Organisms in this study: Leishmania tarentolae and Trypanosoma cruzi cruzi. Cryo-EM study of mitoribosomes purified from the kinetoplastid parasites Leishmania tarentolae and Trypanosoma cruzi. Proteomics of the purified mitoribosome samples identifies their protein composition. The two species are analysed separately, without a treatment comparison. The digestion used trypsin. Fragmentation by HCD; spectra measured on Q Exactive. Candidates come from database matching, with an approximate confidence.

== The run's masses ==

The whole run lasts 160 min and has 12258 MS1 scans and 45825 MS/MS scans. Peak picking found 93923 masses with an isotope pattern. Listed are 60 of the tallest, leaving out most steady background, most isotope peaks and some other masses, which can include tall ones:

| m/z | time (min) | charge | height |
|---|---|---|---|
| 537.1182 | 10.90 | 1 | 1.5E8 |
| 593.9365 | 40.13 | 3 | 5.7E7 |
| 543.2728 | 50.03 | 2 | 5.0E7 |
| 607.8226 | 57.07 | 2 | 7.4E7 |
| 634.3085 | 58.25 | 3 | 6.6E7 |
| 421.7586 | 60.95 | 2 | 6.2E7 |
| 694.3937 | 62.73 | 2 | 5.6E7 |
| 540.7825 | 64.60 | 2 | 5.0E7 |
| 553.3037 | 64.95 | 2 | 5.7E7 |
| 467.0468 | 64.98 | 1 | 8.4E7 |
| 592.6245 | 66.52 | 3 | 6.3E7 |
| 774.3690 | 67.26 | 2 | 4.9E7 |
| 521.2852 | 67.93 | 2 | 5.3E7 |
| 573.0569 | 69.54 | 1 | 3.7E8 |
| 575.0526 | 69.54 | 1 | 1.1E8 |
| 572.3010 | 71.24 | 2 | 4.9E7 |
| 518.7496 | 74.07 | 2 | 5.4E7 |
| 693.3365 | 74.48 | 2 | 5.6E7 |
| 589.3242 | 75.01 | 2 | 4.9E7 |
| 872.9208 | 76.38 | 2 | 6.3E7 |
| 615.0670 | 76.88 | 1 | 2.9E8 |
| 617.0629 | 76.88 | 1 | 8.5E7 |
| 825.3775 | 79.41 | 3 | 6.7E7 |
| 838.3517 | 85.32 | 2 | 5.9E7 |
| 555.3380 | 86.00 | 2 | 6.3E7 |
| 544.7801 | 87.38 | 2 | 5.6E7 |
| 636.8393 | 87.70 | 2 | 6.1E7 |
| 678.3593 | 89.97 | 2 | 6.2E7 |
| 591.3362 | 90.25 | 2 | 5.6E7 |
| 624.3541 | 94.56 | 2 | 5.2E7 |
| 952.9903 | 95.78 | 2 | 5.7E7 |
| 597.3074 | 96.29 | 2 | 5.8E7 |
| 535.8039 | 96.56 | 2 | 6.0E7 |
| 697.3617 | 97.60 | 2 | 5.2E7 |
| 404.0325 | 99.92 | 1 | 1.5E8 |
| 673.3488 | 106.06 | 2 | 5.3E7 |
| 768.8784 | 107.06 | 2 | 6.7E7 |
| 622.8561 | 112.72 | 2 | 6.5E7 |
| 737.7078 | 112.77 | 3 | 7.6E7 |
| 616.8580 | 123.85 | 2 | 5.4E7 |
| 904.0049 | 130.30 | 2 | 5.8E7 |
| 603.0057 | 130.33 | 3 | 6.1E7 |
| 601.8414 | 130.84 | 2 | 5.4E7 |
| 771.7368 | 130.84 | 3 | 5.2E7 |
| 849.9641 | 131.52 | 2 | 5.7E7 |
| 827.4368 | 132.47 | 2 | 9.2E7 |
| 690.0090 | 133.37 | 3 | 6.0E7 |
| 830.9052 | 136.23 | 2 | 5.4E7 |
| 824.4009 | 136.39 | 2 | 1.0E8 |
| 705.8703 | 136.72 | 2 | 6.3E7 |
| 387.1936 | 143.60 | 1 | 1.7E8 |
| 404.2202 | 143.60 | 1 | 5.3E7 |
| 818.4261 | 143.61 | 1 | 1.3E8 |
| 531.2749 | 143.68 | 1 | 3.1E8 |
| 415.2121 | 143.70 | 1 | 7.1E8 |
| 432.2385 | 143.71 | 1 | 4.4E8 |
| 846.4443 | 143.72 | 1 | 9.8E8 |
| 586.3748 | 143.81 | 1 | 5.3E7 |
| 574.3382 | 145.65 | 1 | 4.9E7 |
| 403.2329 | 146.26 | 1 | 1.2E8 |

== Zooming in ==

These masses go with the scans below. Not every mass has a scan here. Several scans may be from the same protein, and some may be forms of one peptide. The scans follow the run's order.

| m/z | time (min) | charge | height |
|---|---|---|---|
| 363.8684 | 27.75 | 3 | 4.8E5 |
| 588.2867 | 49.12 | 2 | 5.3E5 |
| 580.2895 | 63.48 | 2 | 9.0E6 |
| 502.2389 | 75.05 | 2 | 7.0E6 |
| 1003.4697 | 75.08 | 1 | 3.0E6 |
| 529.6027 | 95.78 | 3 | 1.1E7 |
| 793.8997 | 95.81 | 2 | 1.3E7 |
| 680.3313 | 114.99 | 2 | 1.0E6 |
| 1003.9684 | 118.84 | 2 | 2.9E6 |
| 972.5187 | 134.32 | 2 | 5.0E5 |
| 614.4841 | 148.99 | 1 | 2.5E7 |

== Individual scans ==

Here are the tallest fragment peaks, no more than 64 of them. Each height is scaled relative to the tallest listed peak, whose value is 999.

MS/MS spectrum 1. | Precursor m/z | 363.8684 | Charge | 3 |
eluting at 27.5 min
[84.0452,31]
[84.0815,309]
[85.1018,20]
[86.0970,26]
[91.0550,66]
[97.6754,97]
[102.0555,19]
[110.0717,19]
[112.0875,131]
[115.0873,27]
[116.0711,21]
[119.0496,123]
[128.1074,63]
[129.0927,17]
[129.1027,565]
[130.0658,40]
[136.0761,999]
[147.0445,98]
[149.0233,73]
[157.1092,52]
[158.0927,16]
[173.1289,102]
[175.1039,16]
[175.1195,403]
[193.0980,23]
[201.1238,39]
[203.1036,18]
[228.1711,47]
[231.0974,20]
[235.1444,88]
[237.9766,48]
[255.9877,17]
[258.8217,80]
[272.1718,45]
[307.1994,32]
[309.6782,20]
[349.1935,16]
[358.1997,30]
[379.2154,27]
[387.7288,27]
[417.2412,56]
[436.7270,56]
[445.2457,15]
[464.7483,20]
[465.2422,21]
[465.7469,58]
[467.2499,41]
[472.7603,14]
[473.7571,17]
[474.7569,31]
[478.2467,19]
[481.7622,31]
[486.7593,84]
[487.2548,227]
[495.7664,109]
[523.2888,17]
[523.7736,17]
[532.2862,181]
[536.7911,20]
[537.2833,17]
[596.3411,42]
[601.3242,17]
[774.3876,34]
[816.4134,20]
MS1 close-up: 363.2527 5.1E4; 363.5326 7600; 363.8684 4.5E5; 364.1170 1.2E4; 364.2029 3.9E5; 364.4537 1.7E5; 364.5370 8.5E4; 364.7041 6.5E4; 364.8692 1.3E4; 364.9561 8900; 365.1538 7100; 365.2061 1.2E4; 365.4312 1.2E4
Assignments: 112.0875 [R-NH3 immonium], 157.1092 [y1-H2O+], 158.0927 [y1-NH3+], 173.1289 [a2+], 175.1195 [y1+], 201.1238 [b2+], 258.8217 [y5+++], 309.6782 [y4++], 379.2154 [y5-NH3++], 387.7288 [y5++], 436.7270 [y6-NH3++], 445.2457 [y6++], 486.7593 [y7-H2O++], 487.2548 [y7-NH3++], 495.7664 [y7++], 601.3242 [y4-NH3+]
Sequence: VTDRWTRR
P(correct): 99%
Other possibilities: nothing close
From: Uncharacterized protein (LtaPh_2409400, A0A640KIQ3)

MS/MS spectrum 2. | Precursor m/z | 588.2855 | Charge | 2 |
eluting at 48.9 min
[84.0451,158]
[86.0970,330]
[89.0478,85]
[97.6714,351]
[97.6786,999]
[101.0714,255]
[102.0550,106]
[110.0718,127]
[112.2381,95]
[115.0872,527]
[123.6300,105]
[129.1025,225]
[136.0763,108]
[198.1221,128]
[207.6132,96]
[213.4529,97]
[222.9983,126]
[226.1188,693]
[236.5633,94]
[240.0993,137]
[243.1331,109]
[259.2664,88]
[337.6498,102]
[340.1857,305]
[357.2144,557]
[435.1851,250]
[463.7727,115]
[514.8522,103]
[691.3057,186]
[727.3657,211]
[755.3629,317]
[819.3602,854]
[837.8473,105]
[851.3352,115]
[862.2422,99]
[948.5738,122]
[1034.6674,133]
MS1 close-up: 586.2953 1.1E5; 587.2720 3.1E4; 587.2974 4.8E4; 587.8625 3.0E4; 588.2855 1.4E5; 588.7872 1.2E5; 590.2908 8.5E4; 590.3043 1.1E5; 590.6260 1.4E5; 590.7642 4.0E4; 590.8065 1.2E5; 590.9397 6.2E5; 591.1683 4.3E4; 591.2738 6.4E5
Assignments: 84.0451 [Q-NH3 immonium], 86.0970 [L/I immonium], 101.0714 [Q immonium], 243.1331 [y2-NH3+], 340.1857 [y3-NH3+], 357.2144 [y3+], 435.1851 [b3+], 691.3057 [b5+], 755.3629 [b6-CH4SO+], 819.3602 [b6+]
Sequence: RMM[+15.9949]QQQPQL
P(correct): 55%
Other possibilities: RM[+15.9949]MQQQPQL (35%)
From: Uncharacterized protein (LtaPh_2409400, A0A640KIQ3)

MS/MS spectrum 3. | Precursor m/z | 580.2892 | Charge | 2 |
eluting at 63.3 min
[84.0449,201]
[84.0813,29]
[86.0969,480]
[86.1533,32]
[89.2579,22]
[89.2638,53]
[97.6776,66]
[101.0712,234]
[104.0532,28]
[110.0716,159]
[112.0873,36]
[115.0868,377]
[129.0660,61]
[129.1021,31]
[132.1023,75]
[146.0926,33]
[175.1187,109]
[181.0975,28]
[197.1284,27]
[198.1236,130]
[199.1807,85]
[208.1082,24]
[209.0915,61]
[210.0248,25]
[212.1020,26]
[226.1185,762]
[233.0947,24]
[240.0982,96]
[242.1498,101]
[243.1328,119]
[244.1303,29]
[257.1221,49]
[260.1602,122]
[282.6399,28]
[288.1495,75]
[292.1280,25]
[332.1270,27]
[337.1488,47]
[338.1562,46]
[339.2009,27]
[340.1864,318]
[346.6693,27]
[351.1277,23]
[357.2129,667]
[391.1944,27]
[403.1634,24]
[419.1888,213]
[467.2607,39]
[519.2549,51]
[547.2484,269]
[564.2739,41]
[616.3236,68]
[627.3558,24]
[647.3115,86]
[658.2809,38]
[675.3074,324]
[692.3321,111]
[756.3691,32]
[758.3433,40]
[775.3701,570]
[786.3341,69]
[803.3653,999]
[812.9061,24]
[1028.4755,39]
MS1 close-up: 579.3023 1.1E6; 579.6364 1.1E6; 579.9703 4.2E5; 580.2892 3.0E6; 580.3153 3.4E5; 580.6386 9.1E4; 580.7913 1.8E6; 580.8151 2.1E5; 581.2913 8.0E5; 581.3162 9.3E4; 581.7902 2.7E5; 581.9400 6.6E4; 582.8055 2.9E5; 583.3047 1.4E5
Assignments: 84.0449 [Q-NH3 immonium], 86.0969 [L/I immonium], 101.0712 [Q immonium], 104.0532 [M immonium], 112.0873 [R-NH3 immonium], 132.1023 [y1+], 198.1236 [int(QP-CO)], 226.1185 [int(QP)], 242.1498 [y2-H2O+], 243.1328 [y2-NH3+], 257.1221 [int(QQ)], 260.1602 [y2+], 288.1495 [b2+], 338.1562 [b5++], 339.2009 [y3-H2O+], 340.1864 [y3-NH3+], 357.2129 [y3+], 391.1944 [a3+], 419.1888 [b3+], 467.2607 [y4-H2O+], 519.2549 [a4+], 547.2484 [b4+], 647.3115 [a5+], 658.2809 [b5-NH3+], 675.3074 [b5+], 775.3701 [a6+], 786.3341 [b6-NH3+], 803.3653 [b6+], 1028.4755 [b8+]
Sequence: RMMQQQPQL
P(correct): 99%
Other possibilities: nothing close
From: Uncharacterized protein (LtaPh_2409400, A0A640KIQ3)

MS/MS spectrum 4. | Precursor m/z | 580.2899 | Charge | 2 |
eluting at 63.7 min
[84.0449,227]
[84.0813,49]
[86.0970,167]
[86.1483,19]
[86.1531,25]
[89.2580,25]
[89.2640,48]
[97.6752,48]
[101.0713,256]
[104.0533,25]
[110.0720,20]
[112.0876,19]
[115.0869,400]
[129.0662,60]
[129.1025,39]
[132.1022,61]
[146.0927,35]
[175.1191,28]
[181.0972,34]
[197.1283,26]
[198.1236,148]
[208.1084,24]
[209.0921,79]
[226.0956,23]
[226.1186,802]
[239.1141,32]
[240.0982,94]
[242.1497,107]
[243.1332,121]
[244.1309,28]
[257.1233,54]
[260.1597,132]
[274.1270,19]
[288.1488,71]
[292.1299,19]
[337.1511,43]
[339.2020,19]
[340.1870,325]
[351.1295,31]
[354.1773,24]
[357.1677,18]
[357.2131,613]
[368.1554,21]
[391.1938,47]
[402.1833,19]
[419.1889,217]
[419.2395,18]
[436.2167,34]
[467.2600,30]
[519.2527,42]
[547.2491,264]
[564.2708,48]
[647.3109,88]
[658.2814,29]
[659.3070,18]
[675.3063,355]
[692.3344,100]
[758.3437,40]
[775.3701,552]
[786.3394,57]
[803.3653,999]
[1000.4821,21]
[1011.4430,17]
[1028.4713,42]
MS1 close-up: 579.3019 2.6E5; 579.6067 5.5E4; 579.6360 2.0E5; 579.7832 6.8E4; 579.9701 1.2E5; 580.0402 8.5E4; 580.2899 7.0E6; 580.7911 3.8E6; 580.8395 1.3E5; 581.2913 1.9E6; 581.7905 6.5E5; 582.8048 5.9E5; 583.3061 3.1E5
Same precursor as scan 3 and at about the same time. The peaks in common include that scan's b3+, b4+, b5+, b6+, b8+, y1+, y2+ and y3+.
Assignments: 84.0449 [Q-NH3 immonium], 86.0970 [L/I immonium], 101.0713 [Q immonium], 104.0533 [M immonium], 112.0876 [R-NH3 immonium], 132.1022 [y1+], 198.1236 [int(QP-CO)], 226.1186 [int(QP)], 242.1497 [y2-H2O+], 243.1332 [y2-NH3+], 257.1233 [int(QQ)], 260.1597 [y2+], 274.1270 [b4++], 288.1488 [b2+], 339.2020 [y3-H2O+], 340.1870 [y3-NH3+], 354.1773 [int(QQP)], 357.2131 [y3+], 391.1938 [a3+], 402.1833 [b6++], 419.1889 [b3+], 467.2600 [y4-H2O+], 519.2527 [a4+], 547.2491 [b4+], 647.3109 [a5+], 658.2814 [b5-NH3+], 675.3063 [b5+], 775.3701 [a6+], 786.3394 [b6-NH3+], 803.3653 [b6+], 1000.4821 [a8+], 1011.4430 [b8-NH3+], 1028.4713 [b8+]
Sequence: RMMQQQPQL
P(correct): 99%
Other possibilities: nothing close
From: Uncharacterized protein (LtaPh_2409400, A0A640KIQ3)

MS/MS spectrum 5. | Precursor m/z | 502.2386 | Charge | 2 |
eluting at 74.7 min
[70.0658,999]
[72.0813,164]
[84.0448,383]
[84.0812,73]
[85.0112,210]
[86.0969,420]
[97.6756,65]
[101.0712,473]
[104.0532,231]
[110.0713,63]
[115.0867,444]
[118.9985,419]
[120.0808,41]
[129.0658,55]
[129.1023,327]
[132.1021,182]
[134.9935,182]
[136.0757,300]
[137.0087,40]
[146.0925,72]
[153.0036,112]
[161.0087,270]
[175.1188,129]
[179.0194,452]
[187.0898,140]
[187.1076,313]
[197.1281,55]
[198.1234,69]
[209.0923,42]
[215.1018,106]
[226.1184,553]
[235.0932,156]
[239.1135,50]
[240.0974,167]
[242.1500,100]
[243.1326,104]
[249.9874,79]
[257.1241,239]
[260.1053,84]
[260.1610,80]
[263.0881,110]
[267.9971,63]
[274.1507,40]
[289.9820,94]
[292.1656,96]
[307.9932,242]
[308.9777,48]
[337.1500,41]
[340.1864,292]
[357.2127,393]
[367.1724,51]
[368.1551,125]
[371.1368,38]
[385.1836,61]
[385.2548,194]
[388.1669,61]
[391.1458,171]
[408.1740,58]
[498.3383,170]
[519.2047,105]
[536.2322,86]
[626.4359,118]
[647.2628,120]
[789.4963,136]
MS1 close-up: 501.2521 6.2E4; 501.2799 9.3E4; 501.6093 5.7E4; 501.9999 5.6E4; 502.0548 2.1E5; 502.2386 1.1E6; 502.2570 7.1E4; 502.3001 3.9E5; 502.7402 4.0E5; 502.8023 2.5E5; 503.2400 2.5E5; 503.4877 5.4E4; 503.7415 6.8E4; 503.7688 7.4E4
Against scan 3, the neutral mass is about 156.10 Da lighter. Shared peaks include scan 3's y1+, y2+ and y3+. Moved by the same mass: scan 3's b3+ to 263.0881 (b2+ here), b4+ to 391.1458 (b3+ here), b5+ to 519.2047 (b4+ here), b6+ to 647.2628 (b5+ here).
Assignments: 70.0658 [P immonium], 84.0448 [Q-NH3 immonium], 86.0969 [L/I immonium], 101.0712 [Q immonium], 104.0532 [M immonium], 132.1021 [y1+], 235.0932 [a2+], 242.1500 [y2-H2O+], 243.1326 [y2-NH3+], 260.1610 [y2+], 263.0881 [b2+], 340.1864 [y3-NH3+], 357.2127 [y3+], 385.1836 [int(QQQ)], 388.1669 [int(MQQ)], 391.1458 [b3+], 519.2047 [b4+], 647.2628 [b5+]
Sequence: MMQQQPQL
P(correct): 99%
Other possibilities: nothing close
From: Uncharacterized protein (LtaPh_2409400, A0A640KIQ3)
Further peaks fit a co-eluting peptide: DVYKIPLR/2 at m/z 502.30, with 175.1188 [y1+], 215.1018 [b2+], 385.2548 [y3+], 498.3383 [y4+], 626.4359 [y5+], 789.4963 [y6+]

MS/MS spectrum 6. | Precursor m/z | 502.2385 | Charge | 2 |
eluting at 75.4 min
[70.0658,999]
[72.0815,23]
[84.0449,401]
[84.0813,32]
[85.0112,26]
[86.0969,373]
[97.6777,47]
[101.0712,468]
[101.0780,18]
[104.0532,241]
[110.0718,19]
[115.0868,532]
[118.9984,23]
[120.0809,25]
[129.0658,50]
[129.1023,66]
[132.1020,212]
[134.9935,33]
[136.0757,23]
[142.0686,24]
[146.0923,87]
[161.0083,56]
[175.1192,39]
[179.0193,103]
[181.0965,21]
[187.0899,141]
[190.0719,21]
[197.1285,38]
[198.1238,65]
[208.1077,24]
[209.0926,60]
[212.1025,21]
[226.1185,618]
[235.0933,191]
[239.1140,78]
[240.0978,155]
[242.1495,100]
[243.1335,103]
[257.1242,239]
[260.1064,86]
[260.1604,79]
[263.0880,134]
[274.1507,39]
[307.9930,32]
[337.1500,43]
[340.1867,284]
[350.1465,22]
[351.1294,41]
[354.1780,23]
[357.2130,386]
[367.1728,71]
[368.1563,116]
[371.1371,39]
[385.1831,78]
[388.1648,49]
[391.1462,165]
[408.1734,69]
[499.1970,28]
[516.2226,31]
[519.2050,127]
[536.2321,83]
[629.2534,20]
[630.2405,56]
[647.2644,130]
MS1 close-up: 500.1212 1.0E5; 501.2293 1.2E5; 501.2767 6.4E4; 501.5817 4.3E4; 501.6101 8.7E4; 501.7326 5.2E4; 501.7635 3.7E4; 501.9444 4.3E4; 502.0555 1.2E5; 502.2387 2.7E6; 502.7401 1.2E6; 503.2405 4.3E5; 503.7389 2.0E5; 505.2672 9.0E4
The same precursor as scan 5. Shared peaks include scan 5's b2+, b3+, b4+, b5+, y1+, y2+ and y3+.
Assignments: 70.0658 [P immonium], 84.0449 [Q-NH3 immonium], 86.0969 [L/I immonium], 101.0712 [Q immonium], 104.0532 [M immonium], 132.1020 [y1+], 198.1238 [int(QP-CO)], 226.1185 [int(QP)], 235.0933 [a2+], 242.1495 [y2-H2O+], 243.1335 [y2-NH3+], 257.1242 [int(QQ)], 260.1064 [int(MQ)], 260.1604 [y2+], 263.0880 [b2+], 340.1867 [y3-NH3+], 354.1780 [int(QQP)], 357.2130 [y3+], 385.1831 [int(QQQ)], 388.1648 [int(MQQ)], 391.1462 [b3+], 516.2226 [int(MQQQ)], 519.2050 [b4+], 629.2534 [b5-H2O+], 630.2405 [b5-NH3+], 647.2644 [b5+]
Sequence: MMQQQPQL
P(correct): 99%
Other possibilities: nothing close
From: Uncharacterized protein (LtaPh_2409400, A0A640KIQ3)

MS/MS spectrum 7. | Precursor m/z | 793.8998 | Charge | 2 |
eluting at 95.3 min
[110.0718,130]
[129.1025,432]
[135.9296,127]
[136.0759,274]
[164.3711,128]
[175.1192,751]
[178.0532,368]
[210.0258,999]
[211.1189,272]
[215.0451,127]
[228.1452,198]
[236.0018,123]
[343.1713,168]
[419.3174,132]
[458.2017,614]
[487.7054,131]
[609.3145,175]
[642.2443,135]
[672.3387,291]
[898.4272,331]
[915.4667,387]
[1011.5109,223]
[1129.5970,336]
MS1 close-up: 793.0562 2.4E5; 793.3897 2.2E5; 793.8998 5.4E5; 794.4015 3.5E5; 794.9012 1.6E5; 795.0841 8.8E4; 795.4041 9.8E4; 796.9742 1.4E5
Assignments: 175.1192 [y1+], 211.1189 [b2-NH3+], 228.1452 [b2+], 343.1713 [b3+], 458.2017 [b4+], 672.3387 [b6+], 898.4272 [b8+], 915.4667 [y7+], 1011.5109 [b9+], 1129.5970 [y9+]
Sequence: ARDDTIPEIQWSR
P(correct): 99%
Other possibilities: nothing close
From: Uncharacterized protein (LtaPh_2409400, A0A640KIQ3)

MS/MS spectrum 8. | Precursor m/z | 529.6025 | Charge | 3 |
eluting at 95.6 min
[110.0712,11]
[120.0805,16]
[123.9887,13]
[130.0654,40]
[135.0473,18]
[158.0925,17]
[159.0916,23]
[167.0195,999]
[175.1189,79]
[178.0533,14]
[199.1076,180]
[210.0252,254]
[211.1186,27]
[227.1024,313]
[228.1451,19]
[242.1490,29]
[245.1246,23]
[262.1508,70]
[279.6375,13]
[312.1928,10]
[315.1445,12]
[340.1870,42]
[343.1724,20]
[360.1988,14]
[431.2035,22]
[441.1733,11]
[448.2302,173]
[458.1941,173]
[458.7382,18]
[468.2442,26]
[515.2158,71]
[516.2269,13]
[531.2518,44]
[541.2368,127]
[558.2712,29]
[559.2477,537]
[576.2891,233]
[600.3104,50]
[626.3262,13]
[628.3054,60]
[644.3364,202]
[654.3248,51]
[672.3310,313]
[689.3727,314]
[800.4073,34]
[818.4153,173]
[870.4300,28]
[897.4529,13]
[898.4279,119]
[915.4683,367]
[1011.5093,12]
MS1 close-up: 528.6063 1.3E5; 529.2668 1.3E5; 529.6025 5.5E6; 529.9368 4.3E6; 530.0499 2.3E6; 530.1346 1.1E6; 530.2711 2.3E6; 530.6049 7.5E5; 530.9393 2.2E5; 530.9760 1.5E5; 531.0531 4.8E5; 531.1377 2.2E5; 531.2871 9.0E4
Same neutral mass as scan 7, at another charge and at about the same time. Shared peaks include scan 7's b2+, b3+, b6+, b8+, b9+, y1+ and y7+.
Assignments: 158.0925 [y1-NH3+], 159.0916 [W immonium], 175.1189 [y1+], 199.1076 [int(PE-CO)], 211.1186 [b2-NH3+], 227.1024 [int(PE)], 228.1451 [b2+], 242.1490 [int(IQ)], 245.1246 [y2-NH3+], 262.1508 [y2+], 312.1928 [int(TIP)], 315.1445 [int(QW)], 340.1870 [int(IPE)], 343.1724 [b3+], 431.2035 [y3-NH3+], 441.1733 [b4-NH3+], 448.2302 [y3+], 468.2442 [int(PEIQ)], 531.2518 [a5+], 541.2368 [b5-H2O+], 559.2477 [b5+], 576.2891 [y4+], 644.3364 [a6+], 654.3248 [b6-H2O+], 672.3310 [b6+], 689.3727 [y5+], 800.4073 [y6-H2O+], 818.4153 [y6+], 870.4300 [a8+], 897.4529 [y7-H2O+], 898.4279 [b8+], 915.4683 [y7+], 1011.5093 [b9+]
Sequence: ARDDTIPEIQWSR
P(correct): 99%
Other possibilities: nothing close
From: Uncharacterized protein (LtaPh_2409400, A0A640KIQ3)

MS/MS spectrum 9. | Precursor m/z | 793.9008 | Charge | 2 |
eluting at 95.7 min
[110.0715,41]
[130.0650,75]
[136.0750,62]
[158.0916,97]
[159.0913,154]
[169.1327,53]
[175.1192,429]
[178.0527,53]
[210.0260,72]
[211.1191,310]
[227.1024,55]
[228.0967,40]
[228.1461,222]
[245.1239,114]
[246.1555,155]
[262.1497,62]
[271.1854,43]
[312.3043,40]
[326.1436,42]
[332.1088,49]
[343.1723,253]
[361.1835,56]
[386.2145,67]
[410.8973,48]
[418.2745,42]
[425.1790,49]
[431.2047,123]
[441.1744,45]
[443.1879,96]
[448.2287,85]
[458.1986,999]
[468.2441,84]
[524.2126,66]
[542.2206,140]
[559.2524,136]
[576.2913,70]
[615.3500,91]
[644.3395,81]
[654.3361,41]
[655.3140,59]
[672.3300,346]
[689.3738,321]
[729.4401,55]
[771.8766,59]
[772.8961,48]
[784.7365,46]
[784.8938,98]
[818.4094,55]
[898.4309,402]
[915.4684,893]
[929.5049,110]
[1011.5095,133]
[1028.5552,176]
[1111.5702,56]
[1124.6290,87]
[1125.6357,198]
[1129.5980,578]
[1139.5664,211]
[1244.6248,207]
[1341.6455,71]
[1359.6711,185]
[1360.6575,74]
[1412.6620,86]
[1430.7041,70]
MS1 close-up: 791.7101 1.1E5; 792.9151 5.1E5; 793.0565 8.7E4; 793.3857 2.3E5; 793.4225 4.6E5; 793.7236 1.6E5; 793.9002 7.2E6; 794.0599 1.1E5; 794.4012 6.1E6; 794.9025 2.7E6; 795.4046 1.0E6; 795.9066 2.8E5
The same neutral mass as scan 8, at another charge and at about the same time. Shared peaks include scan 8's b9+, y1+, y2+, y3+, y4+, y5+, y6+ and y7+.
Assignments: 158.0916 [y1-NH3+], 159.0913 [W immonium], 175.1192 [y1+], 211.1191 [b2-NH3+], 227.1024 [int(PE)], 228.1461 [b2+], 245.1239 [y2-NH3+], 262.1497 [y2+], 326.1436 [b3-NH3+], 332.1088 [int(DDT)], 343.1723 [b3+], 431.2047 [y3-NH3+], 441.1744 [b4-NH3+], 448.2287 [y3+], 458.1986 [b4+], 468.2441 [int(PEIQ)], 542.2206 [b5-NH3+], 559.2524 [b5+], 576.2913 [y4+], 644.3395 [a6+], 655.3140 [b6-NH3+], 672.3300 [b6+], 689.3738 [y5+], 784.8938 [parent-H2O++], 818.4094 [y6+], 898.4309 [b8+], 915.4684 [y7+], 1011.5095 [b9+], 1028.5552 [y8+], 1111.5702 [y9-H2O+], 1129.5980 [y9+], 1139.5664 [b10+], 1244.6248 [y10+], 1341.6455 [y11-H2O+], 1359.6711 [y11+], 1412.6620 [b12+]
Sequence: ARDDTIPEIQWSR
P(correct): 99%
Other possibilities: nothing close
From: Uncharacterized protein (LtaPh_2409400, A0A640KIQ3)

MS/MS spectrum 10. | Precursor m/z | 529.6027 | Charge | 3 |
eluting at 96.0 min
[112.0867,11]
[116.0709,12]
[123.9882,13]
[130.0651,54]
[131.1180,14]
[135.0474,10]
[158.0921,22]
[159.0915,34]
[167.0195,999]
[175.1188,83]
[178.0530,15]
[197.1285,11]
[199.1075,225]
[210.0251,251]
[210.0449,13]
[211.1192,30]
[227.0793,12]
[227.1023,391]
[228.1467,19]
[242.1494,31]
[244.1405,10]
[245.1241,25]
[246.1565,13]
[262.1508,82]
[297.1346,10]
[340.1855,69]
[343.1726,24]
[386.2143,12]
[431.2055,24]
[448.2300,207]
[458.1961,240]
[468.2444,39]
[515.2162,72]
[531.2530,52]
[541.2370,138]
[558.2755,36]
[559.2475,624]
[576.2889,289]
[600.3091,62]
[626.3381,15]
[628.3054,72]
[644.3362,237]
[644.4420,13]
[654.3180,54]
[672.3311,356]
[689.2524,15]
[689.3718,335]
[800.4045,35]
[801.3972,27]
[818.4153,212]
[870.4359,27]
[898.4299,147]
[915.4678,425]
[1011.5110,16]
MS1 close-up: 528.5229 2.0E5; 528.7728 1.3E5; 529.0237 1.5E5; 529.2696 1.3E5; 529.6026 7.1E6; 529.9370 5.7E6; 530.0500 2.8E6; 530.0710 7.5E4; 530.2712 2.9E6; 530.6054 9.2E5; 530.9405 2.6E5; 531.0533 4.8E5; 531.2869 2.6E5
The same precursor as scan 8 and at about the same time. The peaks in common include that scan's b9+, y1+, y2+, y3+, y4+, y5+, y6+ and y7+.
Assignments: 112.0867 [R-NH3 immonium], 158.0921 [y1-NH3+], 159.0915 [W immonium], 175.1188 [y1+], 199.1075 [int(PE-CO)], 211.1192 [b2-NH3+], 227.1023 [int(PE)], 228.1467 [b2+], 242.1494 [int(IQ)], 244.1405 [y2-H2O+], 245.1241 [y2-NH3+], 262.1508 [y2+], 340.1855 [int(IPE)], 343.1726 [b3+], 431.2055 [y3-NH3+], 448.2300 [y3+], 458.1961 [b4+], 468.2444 [int(PEIQ)], 531.2530 [a5+], 541.2370 [b5-H2O+], 558.2755 [y4-H2O+], 559.2475 [b5+], 576.2889 [y4+], 644.3362 [a6+], 654.3180 [b6-H2O+], 672.3311 [b6+], 689.3718 [y5+], 800.4045 [y6-H2O+], 818.4153 [y6+], 870.4359 [a8+], 898.4299 [b8+], 915.4678 [y7+], 1011.5110 [b9+]
Sequence: ARDDTIPEIQWSR
P(correct): 99%
Other possibilities: nothing close
From: Uncharacterized protein (LtaPh_2409400, A0A640KIQ3)

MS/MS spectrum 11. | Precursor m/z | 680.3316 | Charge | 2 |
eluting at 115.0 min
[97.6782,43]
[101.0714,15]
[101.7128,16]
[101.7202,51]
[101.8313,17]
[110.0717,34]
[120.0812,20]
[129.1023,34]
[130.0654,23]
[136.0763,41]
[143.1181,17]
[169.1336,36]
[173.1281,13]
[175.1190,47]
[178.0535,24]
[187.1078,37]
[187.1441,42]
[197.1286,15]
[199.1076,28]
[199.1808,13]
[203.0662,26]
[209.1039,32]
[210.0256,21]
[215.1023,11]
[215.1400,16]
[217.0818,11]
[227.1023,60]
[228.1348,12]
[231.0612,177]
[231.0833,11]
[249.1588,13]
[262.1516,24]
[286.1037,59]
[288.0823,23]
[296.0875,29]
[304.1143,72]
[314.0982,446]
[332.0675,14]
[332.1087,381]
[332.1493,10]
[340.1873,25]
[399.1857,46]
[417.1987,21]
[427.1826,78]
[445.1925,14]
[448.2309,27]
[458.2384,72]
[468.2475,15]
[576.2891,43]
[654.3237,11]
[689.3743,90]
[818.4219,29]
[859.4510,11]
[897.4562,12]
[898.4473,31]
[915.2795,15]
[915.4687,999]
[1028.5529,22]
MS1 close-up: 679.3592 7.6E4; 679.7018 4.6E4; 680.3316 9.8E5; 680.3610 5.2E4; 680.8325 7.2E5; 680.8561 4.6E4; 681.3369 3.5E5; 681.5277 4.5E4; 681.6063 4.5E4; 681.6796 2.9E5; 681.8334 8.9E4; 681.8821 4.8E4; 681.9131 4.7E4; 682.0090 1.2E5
Compared with scan 7, the neutral mass is about 227.14 Da lighter. Recurring here: scan 7's y1+ and y7+. Moved by the same mass: that scan's b4+ to 231.0612 (b2+ here), b6+ to 445.1925 (b4+ here).
Assignments: 101.0714 [Q immonium], 175.1190 [y1+], 187.1441 [int(TI-CO)], 197.1286 [int(TI-H2O)], 199.1076 [int(PE-CO)], 203.0662 [a2+], 215.1400 [int(TI)], 217.0818 [int(DT)], 227.1023 [int(PE)], 231.0612 [b2+], 262.1516 [y2+], 304.1143 [a3+], 314.0982 [b3-H2O+], 332.1087 [b3+], 340.1873 [int(IPE)], 417.1987 [a4+], 427.1826 [b4-H2O+], 445.1925 [b4+], 448.2309 [y3+], 458.2384 [y7++], 468.2475 [int(PEIQ)], 576.2891 [y4+], 654.3237 [int(PEIQW)], 689.3743 [y5+], 818.4219 [y6+], 897.4562 [y7-H2O+], 898.4473 [y7-NH3+], 915.4687 [y7+], 1028.5529 [y8+]
Sequence: DDTIPEIQWSR
P(correct): 99%
Other possibilities: nothing close
From: Uncharacterized protein (LtaPh_2409400, A0A640KIQ3)

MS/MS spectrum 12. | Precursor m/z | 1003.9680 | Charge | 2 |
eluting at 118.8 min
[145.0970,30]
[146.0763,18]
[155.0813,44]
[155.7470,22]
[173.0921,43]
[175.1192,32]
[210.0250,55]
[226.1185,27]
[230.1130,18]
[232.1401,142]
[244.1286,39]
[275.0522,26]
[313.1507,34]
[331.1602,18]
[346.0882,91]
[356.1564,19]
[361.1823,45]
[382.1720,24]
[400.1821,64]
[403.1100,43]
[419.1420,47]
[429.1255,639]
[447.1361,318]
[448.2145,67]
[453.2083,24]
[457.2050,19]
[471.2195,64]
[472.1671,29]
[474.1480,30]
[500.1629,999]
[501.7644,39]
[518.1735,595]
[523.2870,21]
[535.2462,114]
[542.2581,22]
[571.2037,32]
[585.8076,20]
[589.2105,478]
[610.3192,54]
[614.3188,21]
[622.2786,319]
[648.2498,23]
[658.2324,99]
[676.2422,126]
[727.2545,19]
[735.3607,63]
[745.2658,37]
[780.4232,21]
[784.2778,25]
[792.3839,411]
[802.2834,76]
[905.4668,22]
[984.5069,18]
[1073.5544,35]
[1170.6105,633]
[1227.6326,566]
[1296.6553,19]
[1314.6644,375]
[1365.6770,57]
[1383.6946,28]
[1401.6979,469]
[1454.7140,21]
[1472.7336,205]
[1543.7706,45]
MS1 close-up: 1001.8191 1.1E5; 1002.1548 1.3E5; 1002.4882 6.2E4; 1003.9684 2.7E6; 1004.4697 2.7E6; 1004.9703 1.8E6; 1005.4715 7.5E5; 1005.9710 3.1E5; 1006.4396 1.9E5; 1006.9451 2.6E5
Assignments: 145.0970 [int(AT-CO)], 155.0813 [int(GP)], 173.0921 [int(AT)], 175.1192 [y1+], 226.1185 [int(GPA)], 230.1130 [int(AAS)], 232.1401 [y2+], 244.1286 [int(ATA)], 313.1507 [int(SGPA)], 331.1602 [int(TAAS)], 361.1823 [y3+], 448.2145 [y4+], 501.7644 [y10++], 535.2462 [y5+], 585.8076 [y12++], 614.3188 [y13++], 622.2786 [y6+], 735.3607 [y7+], 792.3839 [y8+], 905.4668 [y9+], 984.5069 [y10-H2O+], 1073.5544 [y11+], 1170.6105 [y12+], 1227.6326 [y13+], 1296.6553 [y14-H2O+], 1314.6644 [y14+], 1383.6946 [y15-H2O+], 1401.6979 [y15+], 1454.7140 [y16-H2O+], 1472.7336 [y16+], 1543.7706 [y17+]
Sequence: C[+57.0215]MATAASSGPAPIGLSSSEGR
P(correct): 99%
Other possibilities: nothing close
From: Uncharacterized protein (LtaPh_2409400, A0A640KIQ3)

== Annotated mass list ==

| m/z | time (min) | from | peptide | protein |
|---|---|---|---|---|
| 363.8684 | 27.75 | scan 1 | VTDRWTRR | Uncharacterized protein (A0A640KIQ3) |
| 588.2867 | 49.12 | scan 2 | RMM[+15.9949]QQQPQL (site uncertain) | Uncharacterized protein (A0A640KIQ3) |
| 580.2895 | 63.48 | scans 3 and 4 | RMMQQQPQL | Uncharacterized protein (A0A640KIQ3) |
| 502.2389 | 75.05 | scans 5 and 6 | MMQQQPQL | Uncharacterized protein (A0A640KIQ3) |
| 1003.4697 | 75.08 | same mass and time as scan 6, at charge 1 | MMQQQPQL | Uncharacterized protein (A0A640KIQ3) |
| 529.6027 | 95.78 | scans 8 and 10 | ARDDTIPEIQWSR | Uncharacterized protein (A0A640KIQ3) |
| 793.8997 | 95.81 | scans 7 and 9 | ARDDTIPEIQWSR | Uncharacterized protein (A0A640KIQ3) |
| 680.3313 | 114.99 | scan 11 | DDTIPEIQWSR | Uncharacterized protein (A0A640KIQ3) |
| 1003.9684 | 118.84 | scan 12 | C[+57.0215]MATAASSGPAPIGLSSSEGR | Uncharacterized protein (A0A640KIQ3) |
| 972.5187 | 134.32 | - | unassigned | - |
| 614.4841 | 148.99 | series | likely a PEG-type polymer or detergent, one of a series 44.026 Da apart in neutral mass | - |

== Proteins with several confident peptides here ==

- Scans 1, 2, 3, 4, 5, 6, 7, 8, 9, 10, 11 and 12: 6 peptides of Uncharacterized protein (LtaPh_2409400, A0A640KIQ3). These scans cover residues 240-273 and 329-344 of its 344 residues.